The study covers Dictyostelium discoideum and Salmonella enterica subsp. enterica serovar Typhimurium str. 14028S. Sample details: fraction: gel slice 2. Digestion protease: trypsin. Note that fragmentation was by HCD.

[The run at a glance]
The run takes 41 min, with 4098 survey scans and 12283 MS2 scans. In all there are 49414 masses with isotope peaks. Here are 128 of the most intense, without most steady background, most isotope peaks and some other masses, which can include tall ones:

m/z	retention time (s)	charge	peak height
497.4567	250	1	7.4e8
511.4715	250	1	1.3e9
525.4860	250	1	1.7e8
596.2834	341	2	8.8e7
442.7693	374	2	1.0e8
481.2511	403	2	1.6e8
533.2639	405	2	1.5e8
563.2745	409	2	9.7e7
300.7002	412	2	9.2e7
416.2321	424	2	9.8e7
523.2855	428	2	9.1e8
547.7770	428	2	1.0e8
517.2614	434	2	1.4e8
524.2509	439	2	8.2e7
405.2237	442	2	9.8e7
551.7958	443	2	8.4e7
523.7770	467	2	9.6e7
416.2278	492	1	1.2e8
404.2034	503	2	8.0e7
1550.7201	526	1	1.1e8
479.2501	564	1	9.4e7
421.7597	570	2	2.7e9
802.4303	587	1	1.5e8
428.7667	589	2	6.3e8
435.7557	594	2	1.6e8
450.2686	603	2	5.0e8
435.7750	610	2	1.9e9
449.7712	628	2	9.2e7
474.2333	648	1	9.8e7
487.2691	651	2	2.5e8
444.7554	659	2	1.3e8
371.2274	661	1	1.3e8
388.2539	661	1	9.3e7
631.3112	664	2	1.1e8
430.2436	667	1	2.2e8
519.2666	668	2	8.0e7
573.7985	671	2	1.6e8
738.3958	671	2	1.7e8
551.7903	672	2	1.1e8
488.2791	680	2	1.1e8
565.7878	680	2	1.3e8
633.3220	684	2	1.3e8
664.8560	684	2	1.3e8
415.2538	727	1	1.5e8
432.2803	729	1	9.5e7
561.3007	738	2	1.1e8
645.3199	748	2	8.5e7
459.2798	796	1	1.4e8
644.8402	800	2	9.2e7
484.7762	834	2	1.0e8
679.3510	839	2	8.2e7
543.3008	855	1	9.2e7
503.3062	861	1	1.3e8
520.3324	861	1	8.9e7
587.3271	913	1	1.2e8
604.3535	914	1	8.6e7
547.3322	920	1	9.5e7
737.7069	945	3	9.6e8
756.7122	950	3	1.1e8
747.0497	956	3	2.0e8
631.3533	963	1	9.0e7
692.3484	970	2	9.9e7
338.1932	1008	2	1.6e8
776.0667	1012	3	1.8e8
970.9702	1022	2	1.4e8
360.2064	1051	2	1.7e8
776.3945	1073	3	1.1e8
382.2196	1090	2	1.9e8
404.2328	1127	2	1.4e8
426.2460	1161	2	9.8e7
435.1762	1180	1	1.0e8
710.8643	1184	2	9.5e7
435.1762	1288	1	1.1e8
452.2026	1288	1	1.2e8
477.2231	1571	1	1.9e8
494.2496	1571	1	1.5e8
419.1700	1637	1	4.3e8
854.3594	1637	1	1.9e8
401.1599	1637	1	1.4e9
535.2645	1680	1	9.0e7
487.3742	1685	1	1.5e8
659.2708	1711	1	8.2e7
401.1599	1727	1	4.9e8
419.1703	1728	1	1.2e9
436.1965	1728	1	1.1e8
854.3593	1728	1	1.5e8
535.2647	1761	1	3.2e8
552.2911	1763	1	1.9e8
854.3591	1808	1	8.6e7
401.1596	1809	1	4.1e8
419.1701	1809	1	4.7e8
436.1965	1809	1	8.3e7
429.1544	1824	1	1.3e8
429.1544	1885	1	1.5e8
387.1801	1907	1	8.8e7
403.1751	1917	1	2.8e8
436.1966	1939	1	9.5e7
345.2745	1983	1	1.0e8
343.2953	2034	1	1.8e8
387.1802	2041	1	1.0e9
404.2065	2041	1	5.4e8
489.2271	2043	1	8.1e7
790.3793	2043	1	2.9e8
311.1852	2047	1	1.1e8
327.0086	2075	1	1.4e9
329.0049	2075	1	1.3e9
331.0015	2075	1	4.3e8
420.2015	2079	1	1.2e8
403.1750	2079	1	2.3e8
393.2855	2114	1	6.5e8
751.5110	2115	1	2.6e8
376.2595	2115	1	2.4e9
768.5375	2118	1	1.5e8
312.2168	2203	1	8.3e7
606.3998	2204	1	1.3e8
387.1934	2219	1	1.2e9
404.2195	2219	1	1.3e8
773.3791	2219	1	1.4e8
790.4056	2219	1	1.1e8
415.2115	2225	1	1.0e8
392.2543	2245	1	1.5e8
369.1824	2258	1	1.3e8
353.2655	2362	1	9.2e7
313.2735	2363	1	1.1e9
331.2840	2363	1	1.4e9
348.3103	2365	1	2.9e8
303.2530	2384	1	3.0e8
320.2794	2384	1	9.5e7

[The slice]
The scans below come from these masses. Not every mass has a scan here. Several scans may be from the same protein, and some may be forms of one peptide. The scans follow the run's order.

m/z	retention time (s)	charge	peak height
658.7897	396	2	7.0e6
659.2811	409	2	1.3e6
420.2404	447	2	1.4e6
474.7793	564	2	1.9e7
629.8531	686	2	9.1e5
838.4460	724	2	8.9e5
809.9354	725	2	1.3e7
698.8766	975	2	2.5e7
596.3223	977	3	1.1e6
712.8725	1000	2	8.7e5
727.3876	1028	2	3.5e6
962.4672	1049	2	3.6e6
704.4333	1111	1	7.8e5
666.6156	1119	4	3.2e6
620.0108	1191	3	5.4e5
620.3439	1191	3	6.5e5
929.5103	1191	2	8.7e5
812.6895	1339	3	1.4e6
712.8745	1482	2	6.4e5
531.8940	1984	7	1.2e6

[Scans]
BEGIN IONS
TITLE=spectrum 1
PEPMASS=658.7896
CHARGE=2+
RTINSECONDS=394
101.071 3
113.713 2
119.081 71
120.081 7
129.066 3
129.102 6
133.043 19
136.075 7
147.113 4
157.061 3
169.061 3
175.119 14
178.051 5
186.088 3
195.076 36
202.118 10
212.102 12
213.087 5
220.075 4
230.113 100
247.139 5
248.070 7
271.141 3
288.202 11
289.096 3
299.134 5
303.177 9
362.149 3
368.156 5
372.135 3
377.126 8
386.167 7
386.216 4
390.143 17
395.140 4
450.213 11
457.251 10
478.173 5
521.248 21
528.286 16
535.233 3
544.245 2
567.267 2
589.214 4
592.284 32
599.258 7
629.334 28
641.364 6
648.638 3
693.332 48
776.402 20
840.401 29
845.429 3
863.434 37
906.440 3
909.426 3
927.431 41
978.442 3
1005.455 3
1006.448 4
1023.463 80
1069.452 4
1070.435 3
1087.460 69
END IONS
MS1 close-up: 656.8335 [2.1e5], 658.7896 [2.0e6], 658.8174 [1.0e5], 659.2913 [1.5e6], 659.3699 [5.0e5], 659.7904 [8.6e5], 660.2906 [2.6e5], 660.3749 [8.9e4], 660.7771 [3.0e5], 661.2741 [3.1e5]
Labelled peaks:
b2 230.11
y9-CH4SO 1023.46
y9 1087.46
y6 693.33
y8 927.43
y8-CH4SO 863.43
y5 592.28
y7 840.40
y6-CH4SO 629.33
y4 521.25
y7-CH4SO 776.40
immonium C(cam) 133.04
b3 390.14
y5-CH4SO 528.29
y1 175.12
b2-H2O 212.10
y3 450.21
a2 202.12
y4-CH4SO 457.25
y2 303.18
internal-C(cam)SF-H2O 377.13
y10-H2O 2+ 599.26
immonium F 120.08
internal-C(cam)S 248.07
b2-NH3 213.09
internal-C(cam)S-CO 220.08
internal-C(cam)SF 395.14
y3-CH4SO 386.22
y9-H2O 1069.45
a3 362.15
y8-H2O 909.43
y9-NH3 1070.44
y9-H2O 2+ 535.23
b3-H2O 372.14
internal-QC(cam) 289.10
immonium Q 101.07
Call: TQC(cam)SFTAAM(ox)QR
Probability: 0.99

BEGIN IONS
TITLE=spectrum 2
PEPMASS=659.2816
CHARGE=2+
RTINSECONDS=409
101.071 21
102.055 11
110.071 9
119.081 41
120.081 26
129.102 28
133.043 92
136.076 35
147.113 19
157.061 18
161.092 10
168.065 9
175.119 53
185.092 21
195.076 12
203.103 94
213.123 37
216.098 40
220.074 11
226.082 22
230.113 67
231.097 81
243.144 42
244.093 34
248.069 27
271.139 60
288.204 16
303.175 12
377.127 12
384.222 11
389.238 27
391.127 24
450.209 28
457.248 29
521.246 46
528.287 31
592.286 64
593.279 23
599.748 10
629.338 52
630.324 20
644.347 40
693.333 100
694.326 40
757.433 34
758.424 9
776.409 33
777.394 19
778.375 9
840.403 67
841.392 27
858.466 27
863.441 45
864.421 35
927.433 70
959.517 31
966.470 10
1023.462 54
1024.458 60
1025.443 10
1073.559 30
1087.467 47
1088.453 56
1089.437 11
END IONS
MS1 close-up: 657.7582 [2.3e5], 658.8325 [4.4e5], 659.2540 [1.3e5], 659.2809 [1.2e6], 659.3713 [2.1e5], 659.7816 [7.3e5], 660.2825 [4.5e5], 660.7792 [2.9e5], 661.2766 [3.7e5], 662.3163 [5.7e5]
Compared with scan 1, this peptide measures about 0.98 Da heavier. The peaks in common include scan 1's y2, y3, y4, y5, y6, y7, y8 and y9. Moved by the same mass: that scan's b2 to 231.10, b3 to 391.13.
Labelled peaks:
y6 693.33
a2 203.10
immonium C(cam) 133.04
b2 231.10
y8 927.43
y7 840.40
y5 592.29
y9-CH4SO iso1 1024.46
y9-CH4SO 1023.46
y1 175.12
y6-CH4SO 629.34
y9 1087.47
y4 521.25
y8-CH4SO 863.44
y5-CH4SO 528.29
y4-CH4SO 457.25
y3 450.21
immonium F 120.08
b3 391.13
immonium Q 101.07
y2 303.18
y10-H2O 2+ 599.75
Call: TQ(deam)C(cam)SFTAAM(ox)QR
Probability: 0.98

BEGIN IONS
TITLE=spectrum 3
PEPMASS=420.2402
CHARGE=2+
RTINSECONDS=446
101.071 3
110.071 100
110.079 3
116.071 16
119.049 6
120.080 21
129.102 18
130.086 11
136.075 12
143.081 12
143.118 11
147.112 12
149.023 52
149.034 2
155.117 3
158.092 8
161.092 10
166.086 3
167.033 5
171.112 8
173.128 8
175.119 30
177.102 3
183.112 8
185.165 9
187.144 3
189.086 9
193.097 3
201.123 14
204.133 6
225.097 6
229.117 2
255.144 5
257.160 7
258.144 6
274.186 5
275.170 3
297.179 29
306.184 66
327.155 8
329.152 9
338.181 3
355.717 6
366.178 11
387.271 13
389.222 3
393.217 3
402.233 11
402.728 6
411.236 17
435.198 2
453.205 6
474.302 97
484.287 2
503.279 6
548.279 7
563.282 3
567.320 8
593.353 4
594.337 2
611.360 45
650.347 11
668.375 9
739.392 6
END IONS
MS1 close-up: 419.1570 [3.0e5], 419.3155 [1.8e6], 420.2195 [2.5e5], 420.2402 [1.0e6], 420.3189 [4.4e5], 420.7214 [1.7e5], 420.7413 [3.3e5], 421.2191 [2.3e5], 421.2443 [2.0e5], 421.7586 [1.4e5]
Labelled peaks:
immonium H 110.07
y4 474.30
y5 2+ 306.18
y5 611.36
y1 175.12
y5-H2O 2+ 297.18
p-H2O 2+ 411.24
a2 201.12
y3 387.27
b3 366.18
y1-NH3 158.09
b5-H2O 548.28
y2-NH3 257.16
y6 2+ 355.72
internal-HS 225.10
b4 453.21
y2 274.19
y5-H2O 593.35
a3 338.18
b4-H2O 435.20
y5-NH3 594.34
b2 229.12
Call: (fo)-TVHSLVR
Probability: 0.85
Also possible: T(fo)VHSLVR, probability 0.05
The site of the modification is ambiguous.

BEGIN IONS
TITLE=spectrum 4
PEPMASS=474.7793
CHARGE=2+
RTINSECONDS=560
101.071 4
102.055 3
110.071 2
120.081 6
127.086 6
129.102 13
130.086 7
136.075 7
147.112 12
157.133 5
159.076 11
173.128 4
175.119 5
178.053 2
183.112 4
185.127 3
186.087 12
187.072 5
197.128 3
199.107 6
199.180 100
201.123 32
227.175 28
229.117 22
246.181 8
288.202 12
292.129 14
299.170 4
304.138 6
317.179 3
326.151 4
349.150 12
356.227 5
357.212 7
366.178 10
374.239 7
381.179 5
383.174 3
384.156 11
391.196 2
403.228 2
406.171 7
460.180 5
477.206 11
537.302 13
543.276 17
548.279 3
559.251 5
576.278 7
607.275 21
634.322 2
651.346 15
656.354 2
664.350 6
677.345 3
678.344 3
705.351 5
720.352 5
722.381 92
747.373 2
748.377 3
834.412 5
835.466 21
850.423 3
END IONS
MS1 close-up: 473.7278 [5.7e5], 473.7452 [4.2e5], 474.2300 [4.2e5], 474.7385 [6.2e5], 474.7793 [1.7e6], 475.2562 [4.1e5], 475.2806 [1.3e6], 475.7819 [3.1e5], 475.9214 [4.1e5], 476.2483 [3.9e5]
Labelled peaks:
a2 199.18
y6 722.38
b2 227.18
y7 835.47
y5 651.35
internal-YQ 292.13
y4 537.30
y1-H2O 129.10
internal-ANY 349.15
internal-AN 186.09
y1 147.11
internal-ANYQ 477.21
y2 246.18
immonium Y 136.08
y3-NH3 357.21
internal-NYQ 406.17
y3 374.24
y1-NH3 130.09
y3-H2O 356.23
y6-NH3 705.35
internal-LA-CO 157.13
immonium Q 101.07
internal-LAN 299.17
internal-LA 185.13
y5-NH3 634.32
internal-YQV 391.20
Call: LLANYQVK
Probability: 0.99

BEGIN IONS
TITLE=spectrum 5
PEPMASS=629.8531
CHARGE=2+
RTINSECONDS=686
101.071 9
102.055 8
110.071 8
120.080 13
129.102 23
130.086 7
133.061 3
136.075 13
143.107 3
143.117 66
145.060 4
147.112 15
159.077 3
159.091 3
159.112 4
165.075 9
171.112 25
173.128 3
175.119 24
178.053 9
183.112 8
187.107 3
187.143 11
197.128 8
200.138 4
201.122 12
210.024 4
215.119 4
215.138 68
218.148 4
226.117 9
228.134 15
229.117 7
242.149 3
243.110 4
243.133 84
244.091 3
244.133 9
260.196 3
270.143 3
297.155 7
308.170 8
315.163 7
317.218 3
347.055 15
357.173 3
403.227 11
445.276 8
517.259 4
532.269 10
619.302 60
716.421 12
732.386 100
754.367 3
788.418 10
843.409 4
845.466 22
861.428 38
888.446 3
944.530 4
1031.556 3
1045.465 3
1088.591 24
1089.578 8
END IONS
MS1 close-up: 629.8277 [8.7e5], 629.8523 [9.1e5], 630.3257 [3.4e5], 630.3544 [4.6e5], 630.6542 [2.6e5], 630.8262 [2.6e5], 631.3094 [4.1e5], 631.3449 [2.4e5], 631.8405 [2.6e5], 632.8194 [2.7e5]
Labelled peaks:
a2 143.12
b2 171.11
y11 1088.59
y1-H2O 129.10
y8 845.47
y1 147.11
b3 228.13
y2-NH3 201.12
y7 716.42
immonium Q 101.07
y4 445.28
immonium E 102.06
y1-NH3 130.09
b4 315.16
b4-H2O 297.16
y9 944.53
y2 218.15
a3 200.14
y10 1031.56
y3 317.22
Call: AVGSVESAIQVAK
Probability: 0.99

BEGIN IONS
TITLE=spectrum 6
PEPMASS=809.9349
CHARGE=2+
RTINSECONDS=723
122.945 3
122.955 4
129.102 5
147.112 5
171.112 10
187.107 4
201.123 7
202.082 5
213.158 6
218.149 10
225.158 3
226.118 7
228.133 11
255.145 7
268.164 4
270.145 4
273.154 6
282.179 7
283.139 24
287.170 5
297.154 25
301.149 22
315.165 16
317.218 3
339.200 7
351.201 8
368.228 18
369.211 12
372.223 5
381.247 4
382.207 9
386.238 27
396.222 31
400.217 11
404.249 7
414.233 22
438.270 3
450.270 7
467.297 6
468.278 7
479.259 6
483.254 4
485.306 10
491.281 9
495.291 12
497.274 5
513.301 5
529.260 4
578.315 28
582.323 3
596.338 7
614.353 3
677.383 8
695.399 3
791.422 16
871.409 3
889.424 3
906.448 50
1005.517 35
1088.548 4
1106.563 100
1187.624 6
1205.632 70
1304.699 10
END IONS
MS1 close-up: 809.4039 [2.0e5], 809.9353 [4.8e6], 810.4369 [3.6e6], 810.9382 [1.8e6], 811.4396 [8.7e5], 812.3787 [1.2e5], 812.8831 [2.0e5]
Labelled peaks:
y11 1106.56
y12 1205.63
y9 906.45
y10 1005.52
y6 578.32
y4-H2O 386.24
b4-H2O 297.15
internal-NVS-H2O 283.14
internal-NVS 301.15
b5 414.23
b4 315.17
y8 791.42
b6-H2O 495.29
b3 228.13
a6 485.31
y13 1304.70
y2 218.15
b2 171.11
y5 491.28
y7 677.38
b7-H2O 596.34
y2-NH3 201.12
y4 404.25
y12-H2O 1187.62
a4 287.17
y1-H2O 129.10
b6 513.30
y1 147.11
internal-GGS 202.08
y11-H2O 1088.55
internal-SV 187.11
y9-NH3 889.42
b7 614.35
b8-H2O 695.40
y3 317.22
Call: LGGSVVTVDNVSSSVAK
Probability: 0.99

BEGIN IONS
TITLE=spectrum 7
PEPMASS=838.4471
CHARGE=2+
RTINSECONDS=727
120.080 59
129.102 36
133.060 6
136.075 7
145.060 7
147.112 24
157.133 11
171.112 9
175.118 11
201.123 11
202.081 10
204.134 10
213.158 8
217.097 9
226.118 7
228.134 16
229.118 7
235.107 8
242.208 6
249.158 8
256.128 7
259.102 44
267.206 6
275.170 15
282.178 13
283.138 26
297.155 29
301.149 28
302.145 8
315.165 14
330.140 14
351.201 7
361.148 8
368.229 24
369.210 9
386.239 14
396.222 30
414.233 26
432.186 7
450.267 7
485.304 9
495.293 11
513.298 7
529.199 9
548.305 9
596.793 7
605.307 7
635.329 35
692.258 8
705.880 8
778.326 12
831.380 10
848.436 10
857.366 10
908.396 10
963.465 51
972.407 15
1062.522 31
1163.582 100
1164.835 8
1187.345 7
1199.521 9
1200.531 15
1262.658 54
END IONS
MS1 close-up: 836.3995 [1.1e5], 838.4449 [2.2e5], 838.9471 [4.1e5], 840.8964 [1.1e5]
Labelled peaks: none made
Call: none found

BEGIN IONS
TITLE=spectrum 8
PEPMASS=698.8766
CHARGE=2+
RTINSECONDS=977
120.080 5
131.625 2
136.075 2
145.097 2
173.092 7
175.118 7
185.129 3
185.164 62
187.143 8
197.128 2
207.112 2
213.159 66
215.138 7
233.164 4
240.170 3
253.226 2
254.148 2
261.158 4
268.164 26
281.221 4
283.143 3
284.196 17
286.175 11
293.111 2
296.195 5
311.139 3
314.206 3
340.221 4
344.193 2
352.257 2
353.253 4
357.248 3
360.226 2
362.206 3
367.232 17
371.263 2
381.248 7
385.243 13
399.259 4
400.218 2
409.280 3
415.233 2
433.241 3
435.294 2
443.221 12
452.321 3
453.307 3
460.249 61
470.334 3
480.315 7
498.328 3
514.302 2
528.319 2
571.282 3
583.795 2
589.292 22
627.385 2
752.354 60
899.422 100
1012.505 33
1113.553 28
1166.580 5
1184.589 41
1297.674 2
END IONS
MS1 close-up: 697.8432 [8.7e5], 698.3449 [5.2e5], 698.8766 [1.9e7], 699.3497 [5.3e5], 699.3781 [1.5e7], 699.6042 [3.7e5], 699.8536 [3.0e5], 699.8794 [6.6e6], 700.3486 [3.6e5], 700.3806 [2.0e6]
Labelled peaks:
y7 899.42
b2 213.16
a2 185.16
y4 460.25
y6 752.35
y10 1184.59
y8 1012.51
y9 1113.55
internal-LAT-H2O 268.16
y5 589.29
b4-H2O 367.23
b3 284.20
b4 385.24
y4-NH3 443.22
internal-LAT 286.18
internal-TL-CO 187.14
y1 175.12
internal-AT 173.09
internal-TL 215.14
b5-H2O 480.32
y10-H2O 1166.58
immonium F 120.08
internal-LF 261.16
internal-LF-CO 233.16
internal-LATL 399.26
internal-LA 185.13
a5 470.33
a4 357.25
internal-TLF 362.21
internal-FY 311.14
y5-H2O 571.28
internal-FY-CO 283.14
internal-ATLF 433.24
b5 498.33
y10-H2O 2+ 583.80
b6-H2O 627.39
y11 1297.67
internal-TLF-H2O 344.19
internal-AT-CO 145.10
immonium Y 136.08
internal-TL-H2O 197.13
internal-YE 293.11
Call: VLATLFYEPSTR
Probability: 0.99

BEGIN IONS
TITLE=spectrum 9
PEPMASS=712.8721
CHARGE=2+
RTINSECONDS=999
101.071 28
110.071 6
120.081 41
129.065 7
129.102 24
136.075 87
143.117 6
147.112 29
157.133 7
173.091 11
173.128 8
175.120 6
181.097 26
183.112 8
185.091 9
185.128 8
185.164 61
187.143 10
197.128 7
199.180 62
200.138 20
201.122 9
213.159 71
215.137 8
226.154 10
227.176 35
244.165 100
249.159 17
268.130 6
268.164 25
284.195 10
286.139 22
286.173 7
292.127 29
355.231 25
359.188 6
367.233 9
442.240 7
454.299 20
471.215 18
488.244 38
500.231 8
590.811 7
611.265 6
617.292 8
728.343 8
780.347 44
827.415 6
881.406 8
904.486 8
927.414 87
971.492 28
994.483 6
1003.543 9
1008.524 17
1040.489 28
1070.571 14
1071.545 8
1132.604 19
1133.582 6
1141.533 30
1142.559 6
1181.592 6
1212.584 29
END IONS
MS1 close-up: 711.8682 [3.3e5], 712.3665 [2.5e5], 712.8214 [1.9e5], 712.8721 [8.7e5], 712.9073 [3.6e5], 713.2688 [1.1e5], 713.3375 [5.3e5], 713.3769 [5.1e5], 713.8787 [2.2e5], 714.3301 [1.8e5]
Relative to scan 8, this peptide measures about 27.99 Da heavier. Shared peaks include that scan's b2, b3 and y1. Moved by the same mass: that scan's y4 to 488.24, y5 to 617.29, y6 to 780.35, y7 to 927.41, y8 to 1040.49.
Labelled peaks:
immonium Y 136.08
y7 927.41
b2 213.16
a2 185.16
y6 780.35
immonium F 120.08
y4 488.24
y9 1141.53
y10 1212.58
y8 1040.49
internal-LAT-H2O 268.16
y4-NH3 471.22
internal-AT 173.09
internal-TL-CO 187.14
b3 284.20
b4-H2O 367.23
y5 617.29
internal-LA 185.13
internal-TL 215.14
internal-LAT 286.17
internal-LA-CO 157.13
internal-TL-H2O 197.13
y1 175.12
Call: VLATLFYEPS(fo)TR
Probability: 0.60
Also possible: VLATLFYEPST(fo)R, probability 0.25
The site of the modification is ambiguous.

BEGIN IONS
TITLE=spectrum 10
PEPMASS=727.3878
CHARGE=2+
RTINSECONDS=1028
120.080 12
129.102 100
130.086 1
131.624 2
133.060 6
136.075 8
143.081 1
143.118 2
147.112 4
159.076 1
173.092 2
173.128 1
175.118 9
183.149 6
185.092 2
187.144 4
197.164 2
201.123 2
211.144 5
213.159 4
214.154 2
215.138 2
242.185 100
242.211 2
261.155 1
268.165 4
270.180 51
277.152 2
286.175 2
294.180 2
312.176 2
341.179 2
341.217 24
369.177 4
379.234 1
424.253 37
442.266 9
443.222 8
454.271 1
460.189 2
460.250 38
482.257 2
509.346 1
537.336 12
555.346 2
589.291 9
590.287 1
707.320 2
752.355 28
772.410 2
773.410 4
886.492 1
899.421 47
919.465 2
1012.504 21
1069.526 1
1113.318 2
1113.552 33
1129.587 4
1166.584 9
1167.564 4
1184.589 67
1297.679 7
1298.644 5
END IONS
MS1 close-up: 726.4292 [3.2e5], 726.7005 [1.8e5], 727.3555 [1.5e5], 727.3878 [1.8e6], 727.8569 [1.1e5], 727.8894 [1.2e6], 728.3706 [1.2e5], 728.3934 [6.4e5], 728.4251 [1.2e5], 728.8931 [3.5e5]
Relative to scan 8, the neutral mass is about 57.02 Da heavier. Recurring here: scan 8's y4, y5, y6, y7, y8, y9, y10 and y11. Shifted by that mass: that scan's b2 to 270.18, b3 to 341.22, b4 to 442.27, b5 to 555.35.
Labelled peaks:
a1 129.10
a2 242.19
y10 1184.59
b2 270.18
y7 899.42
y4 460.25
b4-H2O 424.25
y9 1113.55
y6 752.36
b3 341.22
y8 1012.50
immonium F 120.08
b5-H2O 537.34
y10-H2O 1166.58
y5 589.29
y1 175.12
b4 442.27
immonium Y 136.08
y4-NH3 443.22
y11 1297.68
y10-NH3 1167.56
internal-LAT-H2O 268.17
internal-TL-CO 187.14
internal-TL 215.14
internal-AT 173.09
b5 555.35
internal-PS 185.09
internal-LAT 286.18
Call: (cam)-VLATLFYEPSTR
Probability: 0.75
Also possible: another sequence or form, probability 0.25

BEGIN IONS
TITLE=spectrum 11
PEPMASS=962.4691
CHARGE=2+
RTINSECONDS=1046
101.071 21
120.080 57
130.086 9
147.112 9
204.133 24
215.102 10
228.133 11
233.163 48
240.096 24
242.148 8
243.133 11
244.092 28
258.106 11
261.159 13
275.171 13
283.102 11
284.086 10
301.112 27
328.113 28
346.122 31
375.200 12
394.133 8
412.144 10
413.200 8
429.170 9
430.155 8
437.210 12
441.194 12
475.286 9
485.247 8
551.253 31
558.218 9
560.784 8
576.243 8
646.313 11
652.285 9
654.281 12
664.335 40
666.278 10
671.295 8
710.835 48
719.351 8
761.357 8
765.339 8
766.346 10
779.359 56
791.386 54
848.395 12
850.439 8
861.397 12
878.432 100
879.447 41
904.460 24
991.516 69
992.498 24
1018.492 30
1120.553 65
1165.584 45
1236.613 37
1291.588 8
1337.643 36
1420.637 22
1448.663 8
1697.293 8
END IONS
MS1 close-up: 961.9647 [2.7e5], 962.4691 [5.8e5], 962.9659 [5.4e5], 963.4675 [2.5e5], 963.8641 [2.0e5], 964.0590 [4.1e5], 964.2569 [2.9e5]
Labelled peaks:
immonium F 120.08
y8 791.39
y11 1165.58
y12 1236.61
b3 346.12
b3-H2O 328.11
y2 204.13
y9 904.46
immonium Q 101.07
y3 275.17
internal-FNI 375.20
b4-H2O 441.19
y1 147.11
y5 475.29
y1-NH3 130.09
internal-LAG 242.15
Call: EDTLQTAFNISDNSLAGK
Probability: 0.99

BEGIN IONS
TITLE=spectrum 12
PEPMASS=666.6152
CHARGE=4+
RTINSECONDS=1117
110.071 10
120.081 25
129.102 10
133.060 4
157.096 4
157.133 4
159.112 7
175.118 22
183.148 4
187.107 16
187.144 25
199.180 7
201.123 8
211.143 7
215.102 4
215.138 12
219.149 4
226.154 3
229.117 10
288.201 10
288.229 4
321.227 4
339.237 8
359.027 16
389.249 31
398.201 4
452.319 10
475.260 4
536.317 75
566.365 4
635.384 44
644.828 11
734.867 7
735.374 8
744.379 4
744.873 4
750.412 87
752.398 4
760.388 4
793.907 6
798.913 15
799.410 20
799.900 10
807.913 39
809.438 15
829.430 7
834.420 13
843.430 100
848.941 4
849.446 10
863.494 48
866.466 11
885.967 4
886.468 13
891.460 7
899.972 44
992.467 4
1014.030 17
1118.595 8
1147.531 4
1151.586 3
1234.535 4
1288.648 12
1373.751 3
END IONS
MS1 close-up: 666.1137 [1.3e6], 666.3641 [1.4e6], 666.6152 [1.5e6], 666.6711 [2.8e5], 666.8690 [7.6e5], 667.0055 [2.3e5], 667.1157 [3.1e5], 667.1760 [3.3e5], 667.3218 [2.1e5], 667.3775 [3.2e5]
Labelled peaks:
b17 2+ 843.43
y6 750.41
y4 536.32
y7 863.49
b18 2+ 899.97
y5 635.38
b16 2+ 807.91
y3 389.25
internal-TI-CO 187.14
immonium F 120.08
y1 175.12
b16-NH3 2+ 799.41
b20 2+ 1014.03
internal-DV-CO 187.11
b8 809.44
b16-H2O 2+ 798.91
b17-H2O 2+ 834.42
b13 1288.65
internal-TI 215.14
b13 2+ 644.83
b9 866.47
y2 288.20
internal-GV-CO 129.10
internal-LD 229.12
immonium H 110.07
b9-NH3 849.45
b4 452.32
b3 339.24
b15-NH3 2+ 735.37
internal-LD-CO 201.12
b18-NH3 2+ 891.46
internal-PI 211.14
b15-H2O 2+ 734.87
b5 566.37
internal-PTQA 398.20
internal-PI-CO 183.15
internal-GV 157.10
b3-H2O 321.23
internal-DV 215.10
y15 2+ 848.94
b12 1151.59
b2 226.15
Call: KPIINAGDGVGEHPTQALLDVFTIR with an M+2 precursor
Probability: 0.99

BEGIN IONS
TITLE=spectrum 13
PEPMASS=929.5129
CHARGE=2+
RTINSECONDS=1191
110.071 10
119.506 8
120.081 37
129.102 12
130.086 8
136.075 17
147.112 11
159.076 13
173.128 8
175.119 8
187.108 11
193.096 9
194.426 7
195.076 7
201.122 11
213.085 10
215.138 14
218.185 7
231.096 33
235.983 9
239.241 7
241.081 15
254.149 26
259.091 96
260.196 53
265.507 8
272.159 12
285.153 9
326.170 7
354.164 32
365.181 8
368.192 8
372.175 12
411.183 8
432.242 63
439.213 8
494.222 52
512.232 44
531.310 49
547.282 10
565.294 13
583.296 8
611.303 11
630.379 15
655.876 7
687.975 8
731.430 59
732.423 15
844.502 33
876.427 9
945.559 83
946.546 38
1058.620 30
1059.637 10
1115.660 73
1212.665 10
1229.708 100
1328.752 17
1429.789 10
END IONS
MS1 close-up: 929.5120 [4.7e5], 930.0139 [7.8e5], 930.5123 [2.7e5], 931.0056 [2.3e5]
Labelled peaks:
y12 1229.71
b2 259.09
y9 945.56
y11 1115.66
y4 432.24
y7 731.43
y2 260.20
y5 531.31
b5-H2O 512.23
y8 844.50
a2 231.10
b3-H2O 354.16
internal-LGT-H2O 254.15
y13 1328.75
y6 630.38
b2-H2O 241.08
internal-LT 215.14
internal-GT 159.08
y1-H2O 129.10
internal-LGT 272.16
b3 372.18
b6-H2O 611.30
y1 147.11
internal-TV 201.12
y12-NH3 1212.67
internal-NGL 285.15
internal-TV-CO 173.13
y1-NH3 130.09
b4-H2O 411.18
y13-H2O 2+ 655.88
Call: EELGTVNGLTITVVGDLK
Probability: 0.99

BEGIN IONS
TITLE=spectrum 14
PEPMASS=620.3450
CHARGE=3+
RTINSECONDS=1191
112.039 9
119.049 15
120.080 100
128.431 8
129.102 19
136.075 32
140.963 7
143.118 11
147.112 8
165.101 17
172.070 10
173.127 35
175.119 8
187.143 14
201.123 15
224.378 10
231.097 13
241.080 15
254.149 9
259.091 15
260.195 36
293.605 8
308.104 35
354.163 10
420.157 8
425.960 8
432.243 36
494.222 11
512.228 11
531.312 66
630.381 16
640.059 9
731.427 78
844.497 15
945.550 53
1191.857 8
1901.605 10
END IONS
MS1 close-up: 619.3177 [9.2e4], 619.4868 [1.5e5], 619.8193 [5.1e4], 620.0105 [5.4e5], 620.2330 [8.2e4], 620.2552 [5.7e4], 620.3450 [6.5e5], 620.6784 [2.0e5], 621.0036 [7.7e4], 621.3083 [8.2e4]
Labelled peaks:
y7 731.43
y5 531.31
y9 945.55
y2 260.20
y4 432.24
internal-TV-CO 173.13
y1-H2O 129.10
y6 630.38
b2-H2O 241.08
y8 844.50
b2 259.09
internal-TV 201.12
a2 231.10
b5-H2O 512.23
b3-H2O 354.16
internal-NG 172.07
y1 147.11
Call: EELGTVNGLTITVVGDLK with an M+1 precursor
Probability: 0.98

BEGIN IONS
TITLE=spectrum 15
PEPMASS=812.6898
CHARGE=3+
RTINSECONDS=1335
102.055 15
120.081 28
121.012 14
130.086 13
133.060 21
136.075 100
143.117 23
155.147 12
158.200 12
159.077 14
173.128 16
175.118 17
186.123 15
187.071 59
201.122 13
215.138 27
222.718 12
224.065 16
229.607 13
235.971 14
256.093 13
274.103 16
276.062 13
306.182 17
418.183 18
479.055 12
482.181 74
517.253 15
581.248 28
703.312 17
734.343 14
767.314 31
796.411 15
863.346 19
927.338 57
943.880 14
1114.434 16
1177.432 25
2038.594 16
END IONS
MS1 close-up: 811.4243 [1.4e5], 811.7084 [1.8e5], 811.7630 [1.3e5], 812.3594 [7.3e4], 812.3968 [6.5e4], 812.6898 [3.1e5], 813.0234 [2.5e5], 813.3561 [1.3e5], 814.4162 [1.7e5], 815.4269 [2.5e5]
Labelled peaks:
immonium Y 136.08
y3 482.18
b2 187.07
y7 927.34
y6 767.31
y4 581.25
internal-TI 215.14
y9 1177.43
y7-CH4SO 863.35
y3-CH4SO 418.18
y1 175.12
y6-CH4SO 703.31
b3 274.10
internal-SI-CO 173.13
immonium E 102.06
y4-CH4SO 517.25
a2 159.08
internal-SI 201.12
b3-H2O 256.09
internal-C(cam)D 276.06
Call: GESIADTIQTLESYC(cam)DAVC(cam)M(ox)R with an M+1 precursor
Probability: 0.90

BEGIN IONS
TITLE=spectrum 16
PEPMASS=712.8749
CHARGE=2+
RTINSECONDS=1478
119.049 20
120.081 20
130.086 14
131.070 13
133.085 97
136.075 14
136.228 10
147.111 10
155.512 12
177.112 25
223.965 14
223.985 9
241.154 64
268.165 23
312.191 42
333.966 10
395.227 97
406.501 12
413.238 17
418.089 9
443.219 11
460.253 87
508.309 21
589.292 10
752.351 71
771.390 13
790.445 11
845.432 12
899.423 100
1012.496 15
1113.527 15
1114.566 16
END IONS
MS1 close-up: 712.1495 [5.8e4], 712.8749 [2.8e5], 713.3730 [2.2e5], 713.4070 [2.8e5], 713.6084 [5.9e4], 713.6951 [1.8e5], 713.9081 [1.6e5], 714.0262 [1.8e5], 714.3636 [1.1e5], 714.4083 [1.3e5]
Compared with scan 8, this peptide measures about 28.00 Da heavier. Recurring here: that scan's y4, y5, y6 and y7. Moved by the same mass: that scan's b2 to 241.15, b3 to 312.19, b4 to 413.24.
Labelled peaks:
y7 899.42
b4-H2O 395.23
y4 460.25
y6 752.35
b2 241.15
b3 312.19
b5-H2O 508.31
immonium F 120.08
b4 413.24
immonium Y 136.08
y4-NH3 443.22
y5 589.29
Call: (fo)-VLATLFYEPSTR
Probability: 0.90

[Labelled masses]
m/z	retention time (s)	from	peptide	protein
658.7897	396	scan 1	TQC(cam)SFTAAM(ox)QR	pyr1-3
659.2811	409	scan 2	TQ(deam)C(cam)SFTAAM(ox)QR	pyr1-3
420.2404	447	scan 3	(fo)-TVHSLVR (site uncertain)	pyr1-3
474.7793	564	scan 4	LLANYQVK	pyr1-3
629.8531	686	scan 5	AVGSVESAIQVAK	pyr1-3
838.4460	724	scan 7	no label	-
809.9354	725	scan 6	LGGSVVTVDNVSSSVAK	pyr1-3
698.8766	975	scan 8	VLATLFYEPSTR	pyr1-3
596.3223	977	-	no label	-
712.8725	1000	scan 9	VLATLFYEPS(fo)TR (site uncertain)	pyr1-3
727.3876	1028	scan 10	(cam)-VLATLFYEPSTR (uncertain)	pyr1-3, if the peptide is right
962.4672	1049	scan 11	EDTLQTAFNISDNSLAGK	pyr1-3
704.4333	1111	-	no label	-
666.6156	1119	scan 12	KPIINAGDGVGEHPTQALLDVFTIR with an M+2 precursor	pyr1-3
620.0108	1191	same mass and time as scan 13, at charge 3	EELGTVNGLTITVVGDLK	pyr1-3
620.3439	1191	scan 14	EELGTVNGLTITVVGDLK with an M+1 precursor	pyr1-3
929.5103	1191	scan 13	EELGTVNGLTITVVGDLK	pyr1-3
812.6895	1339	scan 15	GESIADTIQTLESYC(cam)DAVC(cam)M(ox)R with an M+1 precursor	pyr1-3
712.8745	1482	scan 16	(fo)-VLATLFYEPSTR	pyr1-3
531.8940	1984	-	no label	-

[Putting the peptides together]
- Scans 1, 2, 3, 4, 5, 6, 8, 9, 11, 12, 13, 14, 15 and 16: 10 peptides of Multifunctional protein pyr1-3 (pyr1-3, P20054). These scans cover residues 1906-1923, 1963-2023, 2026-2081 and 2085-2099 of its 2225 residues. Scan 10 may belong here too.